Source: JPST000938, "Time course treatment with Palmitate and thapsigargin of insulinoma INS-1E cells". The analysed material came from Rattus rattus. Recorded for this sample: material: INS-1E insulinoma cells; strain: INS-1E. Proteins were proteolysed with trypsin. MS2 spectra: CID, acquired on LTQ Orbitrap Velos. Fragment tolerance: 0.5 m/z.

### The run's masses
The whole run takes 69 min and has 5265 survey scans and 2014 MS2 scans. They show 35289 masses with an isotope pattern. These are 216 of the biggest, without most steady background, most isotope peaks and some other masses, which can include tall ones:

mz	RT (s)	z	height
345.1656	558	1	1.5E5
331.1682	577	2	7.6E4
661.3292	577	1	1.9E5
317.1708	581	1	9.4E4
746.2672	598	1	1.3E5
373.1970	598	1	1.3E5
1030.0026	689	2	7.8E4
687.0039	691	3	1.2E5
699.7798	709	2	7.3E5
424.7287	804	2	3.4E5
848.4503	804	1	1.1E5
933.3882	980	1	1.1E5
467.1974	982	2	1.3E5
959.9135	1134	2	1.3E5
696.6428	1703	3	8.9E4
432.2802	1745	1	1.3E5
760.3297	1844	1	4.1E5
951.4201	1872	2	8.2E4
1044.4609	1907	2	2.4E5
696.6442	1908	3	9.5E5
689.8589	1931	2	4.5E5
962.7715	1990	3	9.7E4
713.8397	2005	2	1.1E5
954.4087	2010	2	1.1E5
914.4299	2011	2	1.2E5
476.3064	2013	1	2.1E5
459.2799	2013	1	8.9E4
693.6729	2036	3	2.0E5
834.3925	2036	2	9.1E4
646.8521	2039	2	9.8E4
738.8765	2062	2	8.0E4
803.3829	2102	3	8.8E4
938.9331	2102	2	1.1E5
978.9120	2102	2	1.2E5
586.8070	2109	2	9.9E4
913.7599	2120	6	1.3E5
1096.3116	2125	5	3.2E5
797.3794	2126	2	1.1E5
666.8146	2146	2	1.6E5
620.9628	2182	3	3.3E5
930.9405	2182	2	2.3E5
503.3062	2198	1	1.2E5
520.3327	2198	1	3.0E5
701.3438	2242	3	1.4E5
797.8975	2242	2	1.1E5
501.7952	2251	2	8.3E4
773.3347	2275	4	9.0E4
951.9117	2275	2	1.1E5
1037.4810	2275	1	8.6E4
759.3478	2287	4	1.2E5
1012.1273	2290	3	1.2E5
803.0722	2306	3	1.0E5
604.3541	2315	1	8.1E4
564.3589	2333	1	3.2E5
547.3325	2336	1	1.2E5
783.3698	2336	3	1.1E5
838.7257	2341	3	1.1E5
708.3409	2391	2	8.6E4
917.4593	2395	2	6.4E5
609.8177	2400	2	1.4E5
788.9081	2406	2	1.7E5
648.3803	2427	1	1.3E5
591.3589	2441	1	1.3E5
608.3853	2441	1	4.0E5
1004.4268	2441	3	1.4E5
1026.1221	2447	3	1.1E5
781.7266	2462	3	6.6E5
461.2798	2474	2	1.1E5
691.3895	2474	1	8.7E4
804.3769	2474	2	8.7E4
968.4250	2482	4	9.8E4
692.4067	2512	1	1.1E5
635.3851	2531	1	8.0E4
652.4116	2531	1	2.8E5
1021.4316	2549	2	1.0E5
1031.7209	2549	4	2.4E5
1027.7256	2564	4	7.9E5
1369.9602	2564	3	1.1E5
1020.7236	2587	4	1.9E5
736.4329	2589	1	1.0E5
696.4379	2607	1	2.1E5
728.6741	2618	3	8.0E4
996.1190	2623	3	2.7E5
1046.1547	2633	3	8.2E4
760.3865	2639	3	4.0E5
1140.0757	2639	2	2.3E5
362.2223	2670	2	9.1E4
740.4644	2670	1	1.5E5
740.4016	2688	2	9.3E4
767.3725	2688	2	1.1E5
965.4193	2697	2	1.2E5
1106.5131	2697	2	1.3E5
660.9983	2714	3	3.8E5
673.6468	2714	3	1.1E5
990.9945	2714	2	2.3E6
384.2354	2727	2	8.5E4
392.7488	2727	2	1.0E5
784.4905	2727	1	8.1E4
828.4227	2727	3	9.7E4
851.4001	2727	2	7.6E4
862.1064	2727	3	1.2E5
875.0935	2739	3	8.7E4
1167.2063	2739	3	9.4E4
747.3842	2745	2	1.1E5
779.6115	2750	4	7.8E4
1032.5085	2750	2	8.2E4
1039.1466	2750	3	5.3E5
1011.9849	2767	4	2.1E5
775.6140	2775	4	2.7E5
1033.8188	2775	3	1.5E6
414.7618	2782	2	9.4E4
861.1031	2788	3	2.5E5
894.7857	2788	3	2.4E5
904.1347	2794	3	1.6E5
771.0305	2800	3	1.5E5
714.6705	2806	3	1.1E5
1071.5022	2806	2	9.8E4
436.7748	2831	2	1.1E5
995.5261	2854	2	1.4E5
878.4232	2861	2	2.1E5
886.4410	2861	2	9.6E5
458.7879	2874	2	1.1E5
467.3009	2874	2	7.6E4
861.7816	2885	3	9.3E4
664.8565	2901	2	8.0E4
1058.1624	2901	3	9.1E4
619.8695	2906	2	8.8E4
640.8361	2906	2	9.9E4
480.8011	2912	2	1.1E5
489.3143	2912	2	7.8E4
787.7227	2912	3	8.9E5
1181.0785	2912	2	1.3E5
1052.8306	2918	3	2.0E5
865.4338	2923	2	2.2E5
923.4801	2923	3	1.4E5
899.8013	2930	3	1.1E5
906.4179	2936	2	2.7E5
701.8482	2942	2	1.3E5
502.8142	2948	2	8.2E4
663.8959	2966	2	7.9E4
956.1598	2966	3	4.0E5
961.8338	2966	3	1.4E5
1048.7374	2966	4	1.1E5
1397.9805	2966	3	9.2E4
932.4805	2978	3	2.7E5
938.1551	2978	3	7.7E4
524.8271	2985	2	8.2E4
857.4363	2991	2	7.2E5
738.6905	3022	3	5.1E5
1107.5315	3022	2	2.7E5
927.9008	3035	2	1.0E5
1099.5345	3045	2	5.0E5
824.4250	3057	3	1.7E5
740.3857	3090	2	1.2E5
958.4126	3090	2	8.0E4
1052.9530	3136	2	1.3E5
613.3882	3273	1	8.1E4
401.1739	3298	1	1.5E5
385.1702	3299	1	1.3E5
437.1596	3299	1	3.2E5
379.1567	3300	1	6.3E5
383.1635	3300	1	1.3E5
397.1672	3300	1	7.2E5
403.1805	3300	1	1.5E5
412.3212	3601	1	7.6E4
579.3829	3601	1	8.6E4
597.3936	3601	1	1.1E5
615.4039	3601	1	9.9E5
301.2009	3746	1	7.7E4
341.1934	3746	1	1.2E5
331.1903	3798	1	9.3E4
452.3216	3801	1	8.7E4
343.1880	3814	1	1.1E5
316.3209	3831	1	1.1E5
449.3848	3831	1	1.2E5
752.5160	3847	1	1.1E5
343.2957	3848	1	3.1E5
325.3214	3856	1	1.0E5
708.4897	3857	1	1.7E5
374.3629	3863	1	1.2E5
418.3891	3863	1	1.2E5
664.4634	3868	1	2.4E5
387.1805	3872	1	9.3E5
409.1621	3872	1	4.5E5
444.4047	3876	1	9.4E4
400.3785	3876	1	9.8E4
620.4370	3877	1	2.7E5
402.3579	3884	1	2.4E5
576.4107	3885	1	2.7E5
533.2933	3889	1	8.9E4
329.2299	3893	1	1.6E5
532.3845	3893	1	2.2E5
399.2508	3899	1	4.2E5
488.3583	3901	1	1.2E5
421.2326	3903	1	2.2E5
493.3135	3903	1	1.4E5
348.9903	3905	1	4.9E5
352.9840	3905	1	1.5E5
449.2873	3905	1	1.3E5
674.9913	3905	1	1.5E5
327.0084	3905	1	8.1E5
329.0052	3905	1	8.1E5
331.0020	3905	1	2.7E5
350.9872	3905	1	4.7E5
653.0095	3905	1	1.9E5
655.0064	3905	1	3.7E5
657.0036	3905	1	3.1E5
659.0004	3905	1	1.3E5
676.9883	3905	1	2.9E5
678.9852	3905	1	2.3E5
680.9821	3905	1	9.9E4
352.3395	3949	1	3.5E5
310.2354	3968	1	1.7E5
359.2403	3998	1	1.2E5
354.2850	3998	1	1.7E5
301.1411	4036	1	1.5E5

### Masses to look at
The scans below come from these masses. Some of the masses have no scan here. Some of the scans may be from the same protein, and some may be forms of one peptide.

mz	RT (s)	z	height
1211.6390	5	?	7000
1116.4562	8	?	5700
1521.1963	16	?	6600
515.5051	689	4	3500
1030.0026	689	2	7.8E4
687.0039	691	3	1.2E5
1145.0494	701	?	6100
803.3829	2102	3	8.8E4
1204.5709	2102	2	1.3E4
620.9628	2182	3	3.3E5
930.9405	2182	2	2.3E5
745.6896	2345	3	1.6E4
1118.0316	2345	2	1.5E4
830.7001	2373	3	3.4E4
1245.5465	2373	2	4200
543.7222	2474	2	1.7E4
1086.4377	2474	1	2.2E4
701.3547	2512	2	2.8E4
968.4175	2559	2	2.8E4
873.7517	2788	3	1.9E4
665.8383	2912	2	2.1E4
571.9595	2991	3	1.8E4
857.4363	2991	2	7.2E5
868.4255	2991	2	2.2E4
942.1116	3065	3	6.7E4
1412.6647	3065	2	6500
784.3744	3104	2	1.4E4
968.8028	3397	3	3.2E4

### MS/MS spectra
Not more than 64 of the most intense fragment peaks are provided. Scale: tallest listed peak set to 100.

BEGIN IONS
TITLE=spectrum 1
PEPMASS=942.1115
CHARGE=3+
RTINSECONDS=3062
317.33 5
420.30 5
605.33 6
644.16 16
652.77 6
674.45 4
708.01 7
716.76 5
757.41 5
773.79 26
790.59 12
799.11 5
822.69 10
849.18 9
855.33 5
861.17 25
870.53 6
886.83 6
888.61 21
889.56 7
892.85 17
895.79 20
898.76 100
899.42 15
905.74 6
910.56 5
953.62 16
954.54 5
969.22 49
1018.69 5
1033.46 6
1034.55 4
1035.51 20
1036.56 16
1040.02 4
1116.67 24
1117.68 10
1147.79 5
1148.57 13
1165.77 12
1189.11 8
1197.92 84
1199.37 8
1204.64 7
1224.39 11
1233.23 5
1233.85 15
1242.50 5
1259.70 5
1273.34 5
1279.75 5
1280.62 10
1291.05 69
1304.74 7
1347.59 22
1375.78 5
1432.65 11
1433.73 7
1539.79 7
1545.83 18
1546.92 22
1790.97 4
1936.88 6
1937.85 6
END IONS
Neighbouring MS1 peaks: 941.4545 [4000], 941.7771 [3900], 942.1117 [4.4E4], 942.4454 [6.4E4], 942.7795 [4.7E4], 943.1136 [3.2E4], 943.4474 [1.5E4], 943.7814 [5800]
Suggested sequence: (+304.21)-DIEQYYSTQIDEM(+15.99)PM(+15.99)NVADLI
Assignment confidence: near certain, 99%
Peaks accounted for: b1+ = 420.30; b10++ = 773.79; b4+ = 790.59; y8-H2O+ = 870.53; y8+ = 888.61; y8+ isotope = 889.56; b12++ = 895.79; b20+++ = 898.76; b5+ = 953.62; b5+ isotope = 954.54; b13++ = 969.22; y9+ = 1035.51; y9+ isotope = 1036.56; b6+ = 1116.67; b6+ isotope = 1117.68; b17++ = 1197.92; b18-H2O++ = 1224.39; b18++ = 1233.23; y11+ = 1279.75; b19++ = 1291.05; b8+ = 1304.74; b20++ = 1347.59; y12-NH3+ = 1375.78; b9+ = 1432.65; b9+ isotope = 1433.73; b10+ = 1545.83; b13+ = 1936.88; b13+ isotope = 1937.85

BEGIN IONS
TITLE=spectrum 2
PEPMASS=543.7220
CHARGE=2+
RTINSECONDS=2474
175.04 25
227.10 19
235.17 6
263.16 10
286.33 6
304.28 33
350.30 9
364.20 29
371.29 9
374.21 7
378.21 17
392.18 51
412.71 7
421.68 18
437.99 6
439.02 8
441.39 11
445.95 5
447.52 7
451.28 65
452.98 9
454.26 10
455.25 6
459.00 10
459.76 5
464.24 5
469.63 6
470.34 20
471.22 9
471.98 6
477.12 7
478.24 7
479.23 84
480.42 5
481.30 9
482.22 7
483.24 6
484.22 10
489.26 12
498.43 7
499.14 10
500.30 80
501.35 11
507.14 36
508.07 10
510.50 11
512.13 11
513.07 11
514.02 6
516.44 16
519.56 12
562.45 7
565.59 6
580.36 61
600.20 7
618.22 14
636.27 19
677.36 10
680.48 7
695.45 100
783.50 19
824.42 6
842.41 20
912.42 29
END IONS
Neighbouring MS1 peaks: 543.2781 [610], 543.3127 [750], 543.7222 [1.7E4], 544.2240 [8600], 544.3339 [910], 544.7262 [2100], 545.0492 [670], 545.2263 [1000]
Suggested sequence: (+42.01)-SDFDEFER
Assignment confidence: near certain, 99%
Peaks accounted for: y1+ = 175.04; b2-H2O+ = 227.10; y2+ = 304.28; a3+ = 364.20; b3-H2O+ = 374.21; b3+ = 392.18; y6++ = 421.68; y3+ = 451.28; y7++ = 479.23; b4-H2O+ = 489.26; b4+ = 507.14; b4+ isotope = 508.07; y4-H2O+ = 562.45; y4+ = 580.36; b5-H2O+ = 618.22; b5+ = 636.27; y5-H2O+ = 677.36; y5+ = 695.45; y6-H2O+ = 824.42; y6+ = 842.41; b7+ = 912.42

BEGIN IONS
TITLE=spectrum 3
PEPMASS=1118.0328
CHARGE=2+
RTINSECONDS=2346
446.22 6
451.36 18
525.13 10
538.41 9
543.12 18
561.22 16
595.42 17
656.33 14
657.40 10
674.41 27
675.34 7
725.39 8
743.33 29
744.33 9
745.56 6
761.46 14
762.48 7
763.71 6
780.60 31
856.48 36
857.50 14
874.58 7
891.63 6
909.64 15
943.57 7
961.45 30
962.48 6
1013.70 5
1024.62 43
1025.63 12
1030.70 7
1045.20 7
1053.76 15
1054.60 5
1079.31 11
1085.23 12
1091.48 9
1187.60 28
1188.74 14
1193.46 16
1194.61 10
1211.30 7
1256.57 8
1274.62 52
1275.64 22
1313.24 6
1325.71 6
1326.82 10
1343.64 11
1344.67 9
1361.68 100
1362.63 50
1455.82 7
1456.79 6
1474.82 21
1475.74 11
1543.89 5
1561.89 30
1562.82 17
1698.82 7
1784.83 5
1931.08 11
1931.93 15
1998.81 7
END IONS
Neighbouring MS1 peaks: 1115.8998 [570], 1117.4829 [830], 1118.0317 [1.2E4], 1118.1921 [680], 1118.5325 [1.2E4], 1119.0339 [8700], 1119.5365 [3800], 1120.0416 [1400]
Suggested sequence: (+42.01)-STNTDLSLSSYDEGQGSK(+304.21)
Assignment confidence: near certain, 99%
Peaks accounted for: b4+ = 446.22; y1+ = 451.36; y2+ = 538.41; b5-H2O+ = 543.12; b5+ = 561.22; y3+ = 595.42; b6-H2O+ = 656.33; b6+ = 674.41; b6+ isotope = 675.34; b7-H2O+ = 743.33; b7+ = 761.46; y5+ = 780.60; b8-H2O+ = 856.48; b8+ = 874.58; y6-H2O+ = 891.63; y6+ = 909.64; b9-H2O+ = 943.57; b9+ = 961.45; b9+ isotope = 962.48; y7+ = 1024.62; y7+ isotope = 1025.63; b10-H2O+ = 1030.70; y17++ = 1053.76; y8+ = 1187.60; y8+ isotope = 1188.74; b11-H2O+ = 1193.46; y9-H2O+ = 1256.57; y9+ = 1274.62; y9+ isotope = 1275.64; b12+ = 1326.82; y10-H2O+ = 1343.64; y10-H2O+ isotope = 1344.67; y10+ = 1361.68; y10+ isotope = 1362.63; b13+ = 1455.82; y11+ = 1474.82; y11+ isotope = 1475.74; y12-H2O+ = 1543.89; y12+ = 1561.89; y12+ isotope = 1562.82; b17+ = 1784.83

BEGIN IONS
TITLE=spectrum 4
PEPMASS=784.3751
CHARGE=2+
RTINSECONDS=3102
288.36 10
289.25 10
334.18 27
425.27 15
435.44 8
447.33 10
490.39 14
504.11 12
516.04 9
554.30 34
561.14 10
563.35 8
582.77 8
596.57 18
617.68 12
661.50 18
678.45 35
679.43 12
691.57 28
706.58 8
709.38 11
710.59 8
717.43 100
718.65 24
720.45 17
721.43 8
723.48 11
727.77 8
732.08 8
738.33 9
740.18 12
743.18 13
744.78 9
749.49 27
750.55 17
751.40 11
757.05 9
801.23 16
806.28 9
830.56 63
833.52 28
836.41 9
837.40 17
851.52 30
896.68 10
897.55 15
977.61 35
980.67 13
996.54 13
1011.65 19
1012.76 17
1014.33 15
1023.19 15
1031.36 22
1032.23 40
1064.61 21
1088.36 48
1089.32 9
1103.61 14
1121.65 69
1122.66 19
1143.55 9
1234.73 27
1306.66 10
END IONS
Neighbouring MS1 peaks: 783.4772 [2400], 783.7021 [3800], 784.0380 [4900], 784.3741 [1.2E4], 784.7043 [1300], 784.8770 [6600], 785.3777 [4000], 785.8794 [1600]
Suggested sequence: unassigned

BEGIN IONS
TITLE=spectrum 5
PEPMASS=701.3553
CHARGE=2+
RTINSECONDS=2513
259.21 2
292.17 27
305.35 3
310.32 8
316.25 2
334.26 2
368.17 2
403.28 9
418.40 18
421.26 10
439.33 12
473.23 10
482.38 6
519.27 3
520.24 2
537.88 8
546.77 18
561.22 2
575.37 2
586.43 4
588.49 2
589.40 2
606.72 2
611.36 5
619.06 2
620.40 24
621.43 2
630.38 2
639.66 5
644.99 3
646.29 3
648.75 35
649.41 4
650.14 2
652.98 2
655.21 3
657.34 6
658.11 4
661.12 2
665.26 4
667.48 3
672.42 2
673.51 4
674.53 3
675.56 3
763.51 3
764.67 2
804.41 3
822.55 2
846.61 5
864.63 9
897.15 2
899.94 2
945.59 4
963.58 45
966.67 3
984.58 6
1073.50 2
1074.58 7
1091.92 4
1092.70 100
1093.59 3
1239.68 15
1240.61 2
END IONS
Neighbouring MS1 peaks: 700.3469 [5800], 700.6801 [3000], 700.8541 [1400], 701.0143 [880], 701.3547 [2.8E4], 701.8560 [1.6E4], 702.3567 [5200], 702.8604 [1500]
Suggested sequence: (+304.21)-ITEDTVEFGS
Assignment confidence: near certain, 99%
Peaks accounted for: y3-H2O+ = 292.17; y3+ = 310.32; b1+ = 418.40; y4-H2O+ = 421.26; y4+ = 439.33; a3+ = 620.40; b3+ = 648.75; b4+ = 763.51; b4+ isotope = 764.67; b5-H2O+ = 846.61; b5+ = 864.63; b6-H2O+ = 945.59; b6+ = 963.58; y9-H2O+ = 966.67; y9+ = 984.58; b7+ = 1092.70; b7+ isotope = 1093.59; b8+ = 1239.68; b8+ isotope = 1240.61

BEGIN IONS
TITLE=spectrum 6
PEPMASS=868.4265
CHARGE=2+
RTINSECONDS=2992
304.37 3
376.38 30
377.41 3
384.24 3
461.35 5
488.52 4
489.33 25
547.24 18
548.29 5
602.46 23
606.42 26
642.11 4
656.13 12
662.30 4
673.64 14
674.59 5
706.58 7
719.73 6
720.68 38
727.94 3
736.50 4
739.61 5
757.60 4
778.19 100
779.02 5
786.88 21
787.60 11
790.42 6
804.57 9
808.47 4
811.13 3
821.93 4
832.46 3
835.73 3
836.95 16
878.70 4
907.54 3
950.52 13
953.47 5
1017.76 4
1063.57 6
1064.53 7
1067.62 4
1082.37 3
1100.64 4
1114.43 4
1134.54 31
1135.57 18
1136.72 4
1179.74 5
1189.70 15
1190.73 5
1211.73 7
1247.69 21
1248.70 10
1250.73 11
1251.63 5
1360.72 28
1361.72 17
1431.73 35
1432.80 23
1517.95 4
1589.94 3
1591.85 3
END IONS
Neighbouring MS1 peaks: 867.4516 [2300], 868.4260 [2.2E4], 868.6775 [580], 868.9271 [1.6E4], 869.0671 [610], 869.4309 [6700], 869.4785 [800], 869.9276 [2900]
Suggested sequence: (+304.21)-ALLAIC(+57.02)AGDVEDY + a sodium ion in place of a proton (+21.982 Da) (site open)
Assignment confidence: very likely, 90%
Peaks accounted for: b1+ = 376.38; b1+ isotope = 377.41; a2+ = 461.35; b2+ = 489.33; y4+ = 547.24; y4+ isotope = 548.29; b3+ = 602.46; y5+ = 662.30; b4+ = 673.64; b4+ isotope = 674.59; b5+ = 786.88; y7+ = 790.42; y8+ = 950.52; b7+ = 1017.76; y9+ = 1063.57; y10+ = 1134.54; y10+ isotope = 1135.57; b9+ = 1189.70; b9+ isotope = 1190.73; y11+ = 1247.69; y11+ isotope = 1248.70; y12+ = 1360.72; y12+ isotope = 1361.72

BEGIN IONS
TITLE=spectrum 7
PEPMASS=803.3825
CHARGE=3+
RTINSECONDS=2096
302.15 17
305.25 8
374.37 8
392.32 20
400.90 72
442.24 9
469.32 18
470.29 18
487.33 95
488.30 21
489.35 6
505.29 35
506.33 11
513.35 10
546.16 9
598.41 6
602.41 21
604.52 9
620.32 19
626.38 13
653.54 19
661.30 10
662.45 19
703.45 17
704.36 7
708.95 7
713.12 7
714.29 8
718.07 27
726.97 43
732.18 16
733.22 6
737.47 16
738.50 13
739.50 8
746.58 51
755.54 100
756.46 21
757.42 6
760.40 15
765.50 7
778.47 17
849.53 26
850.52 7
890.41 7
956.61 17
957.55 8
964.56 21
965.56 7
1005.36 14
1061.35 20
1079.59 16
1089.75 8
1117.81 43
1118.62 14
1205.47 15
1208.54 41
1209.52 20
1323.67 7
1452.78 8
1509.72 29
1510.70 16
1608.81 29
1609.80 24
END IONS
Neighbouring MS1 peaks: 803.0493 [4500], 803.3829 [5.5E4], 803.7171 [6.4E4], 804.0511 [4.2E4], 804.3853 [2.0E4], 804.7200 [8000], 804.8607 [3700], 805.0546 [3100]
Suggested sequence: (+304.21)-SIDGTADDEDEGVPTDQAIR
Assignment confidence: near certain, 99%
Peaks accounted for: b1+ = 392.32; y7++ = 400.90; y4-H2O+ = 469.32; y4-NH3+ = 470.29; y4+ = 487.33; y4+ isotope = 488.30; b2+ = 505.29; b2+ isotope = 506.33; y5+ = 602.41; b3+ = 620.32; b10-H2O++ = 653.54; b10++ = 662.45; y6+ = 703.45; y6+ isotope = 704.36; b11-H2O++ = 718.07; b11++ = 726.97; b12-H2O++ = 746.58; b12++ = 755.54; b5-H2O+ = 760.40; b5+ = 778.47; b6+ = 849.53; b6+ isotope = 850.52; y9+ = 956.61; y9+ isotope = 957.55; b7+ = 964.56; b7+ isotope = 965.56; b18++ = 1061.35; b8+ = 1079.59; b19++ = 1117.81; b9+ = 1208.54; b9+ isotope = 1209.52; b10+ = 1323.67; b11+ = 1452.78; b12+ = 1509.72; b12+ isotope = 1510.70; b13+ = 1608.81; b13+ isotope = 1609.80

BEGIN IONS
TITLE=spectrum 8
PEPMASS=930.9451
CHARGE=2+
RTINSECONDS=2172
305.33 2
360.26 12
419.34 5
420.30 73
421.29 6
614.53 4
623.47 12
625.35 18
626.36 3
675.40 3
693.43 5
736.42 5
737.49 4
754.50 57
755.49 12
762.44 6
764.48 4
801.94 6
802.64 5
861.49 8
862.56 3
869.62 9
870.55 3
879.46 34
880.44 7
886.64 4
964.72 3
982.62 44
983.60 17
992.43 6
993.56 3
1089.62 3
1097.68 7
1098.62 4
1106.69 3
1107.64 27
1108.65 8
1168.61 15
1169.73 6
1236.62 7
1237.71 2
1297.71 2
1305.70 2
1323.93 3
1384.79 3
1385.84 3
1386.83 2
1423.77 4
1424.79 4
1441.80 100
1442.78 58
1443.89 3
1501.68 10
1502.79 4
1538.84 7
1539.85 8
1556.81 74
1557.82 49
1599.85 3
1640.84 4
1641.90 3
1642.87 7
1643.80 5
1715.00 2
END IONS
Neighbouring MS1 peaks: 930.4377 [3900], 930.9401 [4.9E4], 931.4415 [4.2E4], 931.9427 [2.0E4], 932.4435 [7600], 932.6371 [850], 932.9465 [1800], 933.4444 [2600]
Suggested sequence: (+304.21)-N(+0.98)GSEADIDESLYSR
Assignment confidence: near certain, 98%
Peaks accounted for: b1+ = 420.30; b1+ isotope = 421.29; y5+ = 625.35; y5+ isotope = 626.36; b4-H2O+ = 675.40; b4+ = 693.43; y6+ = 754.50; y6+ isotope = 755.49; b5+ = 764.48; b6-H2O+ = 861.49; y7+ = 869.62; y7+ isotope = 870.55; b6+ = 879.46; b6+ isotope = 880.44; y8+ = 982.62; y8+ isotope = 983.60; b7+ = 992.43; b7+ isotope = 993.56; b8-H2O+ = 1089.62; y9+ = 1097.68; y9+ isotope = 1098.62; b8+ = 1107.64; b8+ isotope = 1108.65; y10+ = 1168.61; y10+ isotope = 1169.73; b9+ = 1236.62; b9+ isotope = 1237.71; y11+ = 1297.71; b10-H2O+ = 1305.70; y12+ = 1384.79; y12+ isotope = 1385.84; y13-H2O+ = 1423.77; y13-NH3+ = 1424.79; y13+ = 1441.80; y13+ isotope = 1442.78; b12+ = 1599.85

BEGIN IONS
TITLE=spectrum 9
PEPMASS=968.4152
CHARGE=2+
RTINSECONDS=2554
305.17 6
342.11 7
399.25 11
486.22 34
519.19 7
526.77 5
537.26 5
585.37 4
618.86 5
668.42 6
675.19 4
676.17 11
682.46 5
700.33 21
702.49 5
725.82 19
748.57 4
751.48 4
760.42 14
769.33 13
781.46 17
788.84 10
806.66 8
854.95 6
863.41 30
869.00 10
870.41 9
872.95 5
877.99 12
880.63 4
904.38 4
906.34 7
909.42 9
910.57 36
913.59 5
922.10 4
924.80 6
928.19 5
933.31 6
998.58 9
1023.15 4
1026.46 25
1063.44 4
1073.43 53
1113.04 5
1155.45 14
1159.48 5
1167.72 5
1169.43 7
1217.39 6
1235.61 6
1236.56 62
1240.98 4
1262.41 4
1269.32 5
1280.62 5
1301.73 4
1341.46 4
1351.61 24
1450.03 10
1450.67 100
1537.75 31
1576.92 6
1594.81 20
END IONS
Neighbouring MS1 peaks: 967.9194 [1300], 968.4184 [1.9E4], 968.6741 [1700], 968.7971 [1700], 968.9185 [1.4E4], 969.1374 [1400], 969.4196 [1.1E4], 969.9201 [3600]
Suggested sequence: (+304.21)-SEM(+15.99)IEYYDVSGC(+57.02)Y
Assignment confidence: near certain, 99%
Peaks accounted for: y2+ = 342.11; y3+ = 399.25; y4+ = 486.22; y5+ = 585.37; b3+ = 668.42; y6+ = 700.33; b4+ = 781.46; y7+ = 863.41; b5+ = 910.57; y8+ = 1026.46; b6+ = 1073.43; y9+ = 1155.45; b7+ = 1236.56; b8+ = 1351.61; b9+ = 1450.67; b10+ = 1537.75; b11+ = 1594.81

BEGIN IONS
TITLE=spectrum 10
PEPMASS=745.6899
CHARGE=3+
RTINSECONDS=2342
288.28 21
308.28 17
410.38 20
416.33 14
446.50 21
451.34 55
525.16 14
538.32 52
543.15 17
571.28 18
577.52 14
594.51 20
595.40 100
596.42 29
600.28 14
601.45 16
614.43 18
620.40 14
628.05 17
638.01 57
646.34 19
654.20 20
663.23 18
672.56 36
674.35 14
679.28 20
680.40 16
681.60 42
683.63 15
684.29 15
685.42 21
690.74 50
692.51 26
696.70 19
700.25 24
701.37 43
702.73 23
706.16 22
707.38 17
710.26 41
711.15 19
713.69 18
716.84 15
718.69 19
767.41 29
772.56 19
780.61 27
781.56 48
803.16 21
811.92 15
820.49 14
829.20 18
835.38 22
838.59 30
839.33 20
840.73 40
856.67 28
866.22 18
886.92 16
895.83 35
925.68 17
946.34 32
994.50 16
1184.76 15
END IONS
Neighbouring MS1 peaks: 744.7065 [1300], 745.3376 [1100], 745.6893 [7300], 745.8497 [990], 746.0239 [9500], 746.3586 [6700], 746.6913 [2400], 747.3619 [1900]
The same neutral mass as scan 3, in a different charge state and at about the same time. Shared peaks include that scan's b6+, y1+, y2+, y3+ and y5+.
Suggested sequence: (+42.01)-STNTDLSLSSYDEGQGSK(+304.21)
Assignment confidence: near certain, 99%
Peaks accounted for: y1+ = 451.34; y2+ = 538.32; b5-H2O+ = 543.15; y8++ = 594.51; y3+ = 595.40; y3+ isotope = 596.42; y9++ = 638.01; b6+ = 674.35; y10++ = 681.60; y5+ = 780.61; y12++ = 781.56; y14++ = 895.83; y15++ = 946.34

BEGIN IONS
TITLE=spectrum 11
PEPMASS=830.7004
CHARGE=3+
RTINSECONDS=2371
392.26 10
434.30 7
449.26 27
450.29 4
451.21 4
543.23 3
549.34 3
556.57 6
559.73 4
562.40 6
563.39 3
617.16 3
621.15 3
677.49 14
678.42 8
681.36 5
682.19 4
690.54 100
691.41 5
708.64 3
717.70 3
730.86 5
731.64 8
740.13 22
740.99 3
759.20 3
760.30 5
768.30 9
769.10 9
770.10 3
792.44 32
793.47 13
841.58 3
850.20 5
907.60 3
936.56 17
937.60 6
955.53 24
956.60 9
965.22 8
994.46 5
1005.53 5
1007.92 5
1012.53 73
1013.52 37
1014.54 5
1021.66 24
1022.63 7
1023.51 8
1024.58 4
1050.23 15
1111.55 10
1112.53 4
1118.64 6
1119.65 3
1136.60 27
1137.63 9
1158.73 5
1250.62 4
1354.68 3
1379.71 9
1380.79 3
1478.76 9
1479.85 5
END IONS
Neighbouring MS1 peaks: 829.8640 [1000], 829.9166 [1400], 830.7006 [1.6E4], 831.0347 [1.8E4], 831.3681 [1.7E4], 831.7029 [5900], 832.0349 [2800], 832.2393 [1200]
Suggested sequence: (+304.21)-EDEEESLNEVGYDDIGGC(+57.02)R
Assignment confidence: near certain, 99%
Peaks accounted for: y3+ = 392.26; b1+ = 434.30; y4+ = 449.26; y4+ isotope = 450.29; b2+ = 549.34; y10++ = 556.57; y5+ = 562.40; y6+ = 677.49; b9-H2O++ = 681.36; b9++ = 690.54; b10++ = 740.13; b11++ = 768.30; y7+ = 792.44; y7+ isotope = 793.47; b12++ = 850.20; b5+ = 936.56; b5+ isotope = 937.60; y8+ = 955.53; y8+ isotope = 956.60; b14++ = 965.22; y9-H2O+ = 994.46; b6-H2O+ = 1005.53; y9+ = 1012.53; y9+ isotope = 1013.52; b15++ = 1021.66; b6+ = 1023.51; b6+ isotope = 1024.58; b16++ = 1050.23; y10+ = 1111.55; y10+ isotope = 1112.53; b7-H2O+ = 1118.64; b7-H2O+ isotope = 1119.65; b7+ = 1136.60; b7+ isotope = 1137.63; b18++ = 1158.73; b8+ = 1250.62; y12+ = 1354.68; b9+ = 1379.71; b9+ isotope = 1380.79; b10+ = 1478.76; b10+ isotope = 1479.85

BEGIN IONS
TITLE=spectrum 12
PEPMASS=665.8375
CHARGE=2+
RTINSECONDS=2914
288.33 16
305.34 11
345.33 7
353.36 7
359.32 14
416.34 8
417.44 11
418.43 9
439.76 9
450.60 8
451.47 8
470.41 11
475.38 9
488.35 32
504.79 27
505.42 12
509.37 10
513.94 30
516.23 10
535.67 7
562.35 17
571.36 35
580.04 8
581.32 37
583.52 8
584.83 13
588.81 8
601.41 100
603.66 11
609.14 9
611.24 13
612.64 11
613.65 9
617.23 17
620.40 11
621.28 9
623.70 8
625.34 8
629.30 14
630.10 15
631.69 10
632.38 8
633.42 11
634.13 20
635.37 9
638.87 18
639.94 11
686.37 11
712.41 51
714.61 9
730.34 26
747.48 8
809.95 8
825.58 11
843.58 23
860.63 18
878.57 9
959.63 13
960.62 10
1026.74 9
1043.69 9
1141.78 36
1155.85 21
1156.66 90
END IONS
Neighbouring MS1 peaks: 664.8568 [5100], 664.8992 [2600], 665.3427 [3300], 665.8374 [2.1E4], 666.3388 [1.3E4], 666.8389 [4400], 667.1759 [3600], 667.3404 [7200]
Suggested sequence: (+42.01)-M(+15.99)DPNTIIEALR
Assignment confidence: very likely, 95%
Peaks accounted for: y2+ = 288.33; y3+ = 359.32; y4+ = 488.35; y9++ = 513.94; b4+ = 516.23; y10++ = 571.36; y5+ = 601.41; b5+ = 617.23; b6-H2O+ = 712.41; y6+ = 714.61; b6+ = 730.34; b7+ = 843.58; y9+ = 1026.74; y10+ = 1141.78; b10+ = 1156.66

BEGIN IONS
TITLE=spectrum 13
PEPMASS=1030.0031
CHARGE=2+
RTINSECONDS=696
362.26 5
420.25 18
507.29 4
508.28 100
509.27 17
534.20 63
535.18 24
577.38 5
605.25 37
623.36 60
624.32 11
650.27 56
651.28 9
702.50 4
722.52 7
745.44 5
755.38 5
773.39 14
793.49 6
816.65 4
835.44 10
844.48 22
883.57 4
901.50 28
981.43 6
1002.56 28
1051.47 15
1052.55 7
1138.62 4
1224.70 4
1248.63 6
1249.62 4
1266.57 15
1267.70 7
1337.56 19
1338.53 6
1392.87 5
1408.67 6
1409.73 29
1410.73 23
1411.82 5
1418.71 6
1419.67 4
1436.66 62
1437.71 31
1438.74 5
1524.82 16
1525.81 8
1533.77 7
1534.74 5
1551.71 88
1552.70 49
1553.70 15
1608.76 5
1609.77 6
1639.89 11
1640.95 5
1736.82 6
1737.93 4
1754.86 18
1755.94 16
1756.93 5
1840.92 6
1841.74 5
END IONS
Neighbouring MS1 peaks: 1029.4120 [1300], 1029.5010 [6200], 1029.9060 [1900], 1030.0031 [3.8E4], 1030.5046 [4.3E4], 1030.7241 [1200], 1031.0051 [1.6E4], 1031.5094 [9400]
Suggested sequence: (+304.21)-DDDGQSESQAVN(+0.98)GK(+304.21)
Assignment confidence: near certain, 99%
Peaks accounted for: b1+ = 420.25; a2+ = 507.29; y2+ = 508.28; y2+ isotope = 509.27; y3-H2O+ = 605.25; y3+ = 623.36; y3+ isotope = 624.32; b3+ = 650.27; b3+ isotope = 651.28; y4+ = 722.52; y5+ = 793.49; b5+ = 835.44; b7+ = 1051.47; b7+ isotope = 1052.55; b8+ = 1138.62; y9+ = 1224.70; b9-H2O+ = 1248.63; b9+ = 1266.57; b9+ isotope = 1267.70; b10+ = 1337.56; b10+ isotope = 1338.53; a11+ = 1408.67; y11+ = 1409.73; y11+ isotope = 1410.73; b11-H2O+ = 1418.71; b11+ = 1436.66; b11+ isotope = 1437.71; y12+ = 1524.82; y12+ isotope = 1525.81; b12-H2O+ = 1533.77; b12+ = 1551.71; b12+ isotope = 1552.70; b13+ = 1608.76; y13+ = 1639.89; y13+ isotope = 1640.95

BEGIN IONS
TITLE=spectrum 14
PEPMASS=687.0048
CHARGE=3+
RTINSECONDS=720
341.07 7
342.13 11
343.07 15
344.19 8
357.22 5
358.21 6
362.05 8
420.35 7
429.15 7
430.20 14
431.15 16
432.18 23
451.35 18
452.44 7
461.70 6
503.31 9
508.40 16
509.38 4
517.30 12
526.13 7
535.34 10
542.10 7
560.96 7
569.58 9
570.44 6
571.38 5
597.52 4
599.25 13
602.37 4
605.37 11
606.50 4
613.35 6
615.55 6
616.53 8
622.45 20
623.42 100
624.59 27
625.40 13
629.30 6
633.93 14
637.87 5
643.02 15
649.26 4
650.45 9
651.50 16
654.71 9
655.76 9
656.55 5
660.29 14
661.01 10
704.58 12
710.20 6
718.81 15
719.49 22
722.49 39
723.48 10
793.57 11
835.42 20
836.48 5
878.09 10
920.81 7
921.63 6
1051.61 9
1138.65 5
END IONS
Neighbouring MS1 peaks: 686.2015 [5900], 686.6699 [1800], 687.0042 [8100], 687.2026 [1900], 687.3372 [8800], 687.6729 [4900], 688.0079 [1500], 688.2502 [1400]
Same neutral mass as scan 13, in a different charge state and at about the same time. Recurring here: scan 13's b3+, b5+, b7+, b8+, y2+, y3+, y4+ and y5+.
Suggested sequence: (+304.21)-DDDGQSESQAVN(+0.98)GK(+304.21)
Assignment confidence: near certain, 98%
Peaks accounted for: y4++ = 362.05; b1+ = 420.35; y1+ = 451.35; y1+ isotope = 452.44; y2+ = 508.40; y2+ isotope = 509.38; b2-H2O+ or b7-H2O++ = 517.30; b2+ = 535.34; y8++ = 569.58; y3-H2O+ = 605.37; y3-H2O+ isotope = 606.50; y3+ = 623.42; y3+ isotope = 624.59; b9++ = 633.93; b3+ = 650.45; b10-H2O++ = 660.29; b11++ = 718.81; y4+ = 722.49; y4+ isotope = 723.48; y5+ = 793.57; b5+ = 835.42; b5+ isotope = 836.48; b7+ = 1051.61; b8+ = 1138.65

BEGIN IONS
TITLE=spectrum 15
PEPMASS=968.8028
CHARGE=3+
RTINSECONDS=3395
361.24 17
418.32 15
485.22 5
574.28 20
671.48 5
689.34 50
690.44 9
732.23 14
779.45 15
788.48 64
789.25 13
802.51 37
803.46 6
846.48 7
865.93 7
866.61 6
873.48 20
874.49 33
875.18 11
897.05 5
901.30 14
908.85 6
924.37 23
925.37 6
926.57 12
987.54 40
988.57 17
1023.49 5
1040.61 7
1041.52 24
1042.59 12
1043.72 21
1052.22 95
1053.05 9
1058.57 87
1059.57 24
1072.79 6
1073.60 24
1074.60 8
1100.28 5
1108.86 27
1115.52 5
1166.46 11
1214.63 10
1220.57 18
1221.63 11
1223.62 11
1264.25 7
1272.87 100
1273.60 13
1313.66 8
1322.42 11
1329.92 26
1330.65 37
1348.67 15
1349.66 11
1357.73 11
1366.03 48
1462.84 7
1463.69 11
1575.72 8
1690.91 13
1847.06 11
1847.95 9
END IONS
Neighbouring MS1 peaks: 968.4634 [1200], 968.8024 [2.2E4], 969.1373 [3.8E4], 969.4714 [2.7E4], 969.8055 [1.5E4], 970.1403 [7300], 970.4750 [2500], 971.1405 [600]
Suggested sequence: (+304.21)-IYDDDFFQNLDGVANALDNVDAR
Assignment confidence: near certain, 99%
Peaks accounted for: y3+ = 361.24; b1+ = 418.32; y5+ = 574.28; y6-H2O+ = 671.48; y6+ = 689.34; y6+ isotope = 690.44; b10++ = 788.48; y7+ = 802.51; y7+ isotope = 803.46; y8+ = 873.48; b12++ = 874.49; b13++ = 924.37; b5+ = 926.57; y9+ = 987.54; y9+ isotope = 988.57; y10-H2O+ = 1040.61; y10-NH3+ = 1041.52; y10-NH3+ isotope = 1042.59; b16++ = 1052.22; y10+ = 1058.57; y10+ isotope = 1059.57; b6+ = 1073.60; b6+ isotope = 1074.60; b17++ = 1108.86; b18++ = 1166.46; y12+ = 1214.63; b7+ = 1220.57; b7+ isotope = 1221.63; b20++ = 1272.87; b8+ = 1348.67; b8+ isotope = 1349.66; b22++ = 1366.03; b9+ = 1462.84; b10+ = 1575.72; b11+ = 1690.91; b13+ = 1847.06; b13+ isotope = 1847.95

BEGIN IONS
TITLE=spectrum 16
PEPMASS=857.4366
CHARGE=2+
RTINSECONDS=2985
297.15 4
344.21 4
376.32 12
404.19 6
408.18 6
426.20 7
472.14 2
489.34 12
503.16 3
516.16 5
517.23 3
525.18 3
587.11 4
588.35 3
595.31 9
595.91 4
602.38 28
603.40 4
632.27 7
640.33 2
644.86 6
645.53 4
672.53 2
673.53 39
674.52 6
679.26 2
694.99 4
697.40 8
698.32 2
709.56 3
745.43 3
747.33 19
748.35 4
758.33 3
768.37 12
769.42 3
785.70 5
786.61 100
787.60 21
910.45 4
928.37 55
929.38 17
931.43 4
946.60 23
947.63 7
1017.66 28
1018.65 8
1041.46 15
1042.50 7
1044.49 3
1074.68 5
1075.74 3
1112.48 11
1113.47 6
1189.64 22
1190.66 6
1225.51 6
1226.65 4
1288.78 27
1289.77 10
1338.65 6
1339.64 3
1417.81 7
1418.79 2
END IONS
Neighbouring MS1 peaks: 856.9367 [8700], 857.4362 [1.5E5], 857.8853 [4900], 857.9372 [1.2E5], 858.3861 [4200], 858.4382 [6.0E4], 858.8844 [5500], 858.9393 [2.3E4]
Relative to scan 6, the neutral mass is about 21.98 Da lighter. Shared peaks include that scan's b1+, b2+, b3+, b4+, b5+, b7+ and b9+. Shifted by that mass: scan 6's y4+ to 525.18, y5+ to 640.33, y7+ to 768.37, y8+ to 928.37, y9+ to 1041.46.
Suggested sequence: (+304.21)-ALLAIC(+57.02)AGDVEDY
Assignment confidence: near certain, 99%
Peaks accounted for: y2+ = 297.15; b1+ = 376.32; y3-H2O+ = 408.18; y3+ = 426.20; b2+ = 489.34; y4+ = 525.18; b3+ = 602.38; b3+ isotope = 603.40; y5+ = 640.33; a4+ = 645.53; b4+ = 673.53; b4+ isotope = 674.52; y6-H2O+ = 679.26; y6+ = 697.40; y6+ isotope = 698.32; y7+ = 768.37; y7+ isotope = 769.42; b5+ = 786.61; b5+ isotope = 787.60; y8-H2O+ = 910.45; y8+ = 928.37; y8+ isotope = 929.38; b6+ = 946.60; b6+ isotope = 947.63; b7+ = 1017.66; b7+ isotope = 1018.65; y9+ = 1041.46; y9+ isotope = 1042.50; b8+ = 1074.68; b8+ isotope = 1075.74; y10+ = 1112.48; y10+ isotope = 1113.47; b9+ = 1189.64; b9+ isotope = 1190.66; y11+ = 1225.51; y11+ isotope = 1226.65; b10+ = 1288.78; b10+ isotope = 1289.77; y12+ = 1338.65; y12+ isotope = 1339.64; b11+ = 1417.81; b11+ isotope = 1418.79

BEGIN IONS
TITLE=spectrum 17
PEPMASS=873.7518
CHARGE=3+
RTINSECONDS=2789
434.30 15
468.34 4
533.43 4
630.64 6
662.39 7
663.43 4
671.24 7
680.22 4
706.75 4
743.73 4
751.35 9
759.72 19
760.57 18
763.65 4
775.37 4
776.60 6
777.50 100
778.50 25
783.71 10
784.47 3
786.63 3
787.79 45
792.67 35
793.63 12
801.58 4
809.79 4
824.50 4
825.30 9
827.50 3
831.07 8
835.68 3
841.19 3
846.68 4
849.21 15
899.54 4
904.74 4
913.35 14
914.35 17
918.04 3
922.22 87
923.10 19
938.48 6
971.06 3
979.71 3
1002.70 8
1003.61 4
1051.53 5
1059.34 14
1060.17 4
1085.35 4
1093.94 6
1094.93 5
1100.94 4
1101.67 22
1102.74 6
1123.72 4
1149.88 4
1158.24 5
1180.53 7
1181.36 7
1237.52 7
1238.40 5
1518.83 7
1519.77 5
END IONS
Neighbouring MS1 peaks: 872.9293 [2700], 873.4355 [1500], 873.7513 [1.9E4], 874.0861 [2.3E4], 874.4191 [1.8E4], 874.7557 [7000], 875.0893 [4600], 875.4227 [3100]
Suggested sequence: no confident match

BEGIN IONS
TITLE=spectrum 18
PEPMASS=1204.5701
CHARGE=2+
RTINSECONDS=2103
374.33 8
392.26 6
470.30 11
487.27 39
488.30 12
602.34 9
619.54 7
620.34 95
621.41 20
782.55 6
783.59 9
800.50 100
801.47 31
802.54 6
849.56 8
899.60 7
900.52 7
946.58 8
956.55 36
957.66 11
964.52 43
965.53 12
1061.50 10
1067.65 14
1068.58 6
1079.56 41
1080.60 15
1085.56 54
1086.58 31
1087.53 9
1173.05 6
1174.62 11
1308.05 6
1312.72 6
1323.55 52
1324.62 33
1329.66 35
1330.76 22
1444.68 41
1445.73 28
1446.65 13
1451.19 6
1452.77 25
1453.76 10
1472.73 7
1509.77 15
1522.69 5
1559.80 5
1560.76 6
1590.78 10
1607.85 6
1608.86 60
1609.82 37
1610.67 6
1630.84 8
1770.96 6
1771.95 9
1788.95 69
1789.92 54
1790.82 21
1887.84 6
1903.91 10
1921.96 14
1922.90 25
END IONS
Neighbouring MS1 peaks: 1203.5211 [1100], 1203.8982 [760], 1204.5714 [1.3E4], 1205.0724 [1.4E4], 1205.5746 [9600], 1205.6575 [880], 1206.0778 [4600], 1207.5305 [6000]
Same neutral mass as scan 7, in a different charge state and at about the same time. The peaks in common include that scan's b7+, b8+, b10+, b11+, b12+, b13+, y4+ and y9+.
Suggested sequence: (+304.21)-SIDGTADDEDEGVPTDQAIR
Assignment confidence: near certain, 99%
Peaks accounted for: b1+ = 392.26; y4-NH3+ = 470.30; y4+ = 487.27; y4+ isotope = 488.30; y5+ or b3-H2O+ = 602.34; b3+ = 620.34; b3+ isotope = 621.41; y7-H2O+ = 782.55; y7+ = 800.50; y7+ isotope = 801.47; b6+ = 849.56; y8+ = 899.60; b7-H2O+ = 946.58; y9+ = 956.55; y9+ isotope = 957.66; b7+ = 964.52; b7+ isotope = 965.53; b8-H2O+ = 1061.50; y10-H2O+ = 1067.65; b8+ = 1079.56; b8+ isotope = 1080.60; y10+ = 1085.56; y10+ isotope = 1086.58; y12-NH3+ = 1312.72; b10+ = 1323.55; b10+ isotope = 1324.62; y12+ = 1329.66; y12+ isotope = 1330.76; y13+ = 1444.68; y13+ isotope = 1445.73; b11+ = 1452.77; b11+ isotope = 1453.76; b12+ = 1509.77; y14+ = 1559.80; y14+ isotope = 1560.76; b13-H2O+ = 1590.78; b13+ = 1608.86; b13+ isotope = 1609.82; y15+ = 1630.84; y17-H2O+ = 1770.96; y17+ = 1788.95; y17+ isotope = 1789.92; y18+ or b16-H2O+ = 1903.91; b16+ = 1921.96

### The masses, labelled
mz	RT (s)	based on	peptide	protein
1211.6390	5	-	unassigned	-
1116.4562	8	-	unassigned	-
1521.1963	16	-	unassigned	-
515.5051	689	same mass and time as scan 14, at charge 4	(+304.21)-DDDGQSESQAVN(+0.98)GK(+304.21)	Chga
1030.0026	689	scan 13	(+304.21)-DDDGQSESQAVN(+0.98)GK(+304.21)	Chga
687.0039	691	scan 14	(+304.21)-DDDGQSESQAVN(+0.98)GK(+304.21)	Chga
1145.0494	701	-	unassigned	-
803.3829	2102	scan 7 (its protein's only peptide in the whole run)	(+304.21)-SIDGTADDEDEGVPTDQAIR	Pds5b (rests on one peptide)
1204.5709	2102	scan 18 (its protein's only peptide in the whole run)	(+304.21)-SIDGTADDEDEGVPTDQAIR	Pds5b (rests on one peptide)
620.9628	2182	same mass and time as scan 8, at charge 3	(+304.21)-N(+0.98)GSEADIDESLYSR	Uba1
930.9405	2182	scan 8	(+304.21)-N(+0.98)GSEADIDESLYSR	Uba1
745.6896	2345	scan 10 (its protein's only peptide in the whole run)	(+42.01)-STNTDLSLSSYDEGQGSK(+304.21)	Higd1a (rests on one peptide)
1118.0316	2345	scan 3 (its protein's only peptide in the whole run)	(+42.01)-STNTDLSLSSYDEGQGSK(+304.21)	Higd1a (rests on one peptide)
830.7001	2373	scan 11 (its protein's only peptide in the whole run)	(+304.21)-EDEEESLNEVGYDDIGGC(+57.02)R	Vcp (rests on one peptide)
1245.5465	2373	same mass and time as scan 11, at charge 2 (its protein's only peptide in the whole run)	(+304.21)-EDEEESLNEVGYDDIGGC(+57.02)R	Vcp (rests on one peptide)
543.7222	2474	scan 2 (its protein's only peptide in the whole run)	(+42.01)-SDFDEFER	U2af2 (rests on one peptide)
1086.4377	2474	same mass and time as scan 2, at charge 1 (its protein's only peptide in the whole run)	(+42.01)-SDFDEFER	U2af2 (rests on one peptide)
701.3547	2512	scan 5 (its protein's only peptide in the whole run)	(+304.21)-ITEDTVEFGS	Abcd3 (rests on one peptide)
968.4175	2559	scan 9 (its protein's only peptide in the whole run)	(+304.21)-SEM(+15.99)IEYYDVSGC(+57.02)Y	Eprs1 (rests on one peptide)
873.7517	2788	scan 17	unassigned	-
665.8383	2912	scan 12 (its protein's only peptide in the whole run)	(+42.01)-M(+15.99)DPNTIIEALR	Ipo7 (rests on one peptide)
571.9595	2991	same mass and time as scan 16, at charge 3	(+304.21)-ALLAIC(+57.02)AGDVEDY	Anxa10
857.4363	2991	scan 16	(+304.21)-ALLAIC(+57.02)AGDVEDY	Anxa10
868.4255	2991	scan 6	(+304.21)-ALLAIC(+57.02)AGDVEDY with a sodium ion in place of a proton (+21.982 Da) (unlocalised)	Anxa10
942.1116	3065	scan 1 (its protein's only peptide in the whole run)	(+304.21)-DIEQYYSTQIDEM(+15.99)PM(+15.99)NVADLI	Eif4a3 (rests on one peptide)
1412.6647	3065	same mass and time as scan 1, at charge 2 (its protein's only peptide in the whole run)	(+304.21)-DIEQYYSTQIDEM(+15.99)PM(+15.99)NVADLI	Eif4a3 (rests on one peptide)
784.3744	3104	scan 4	unassigned	-
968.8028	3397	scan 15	(+304.21)-IYDDDFFQNLDGVANALDNVDAR	Uba1

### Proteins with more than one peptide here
- Scans 8 and 15: 2 peptides of Ubiquitin-like modifier-activating enzyme 1 (Uba1, Q5U300, Rattus norvegicus). These scans cover residues 44-57 and 559-581 of its 1058 residues.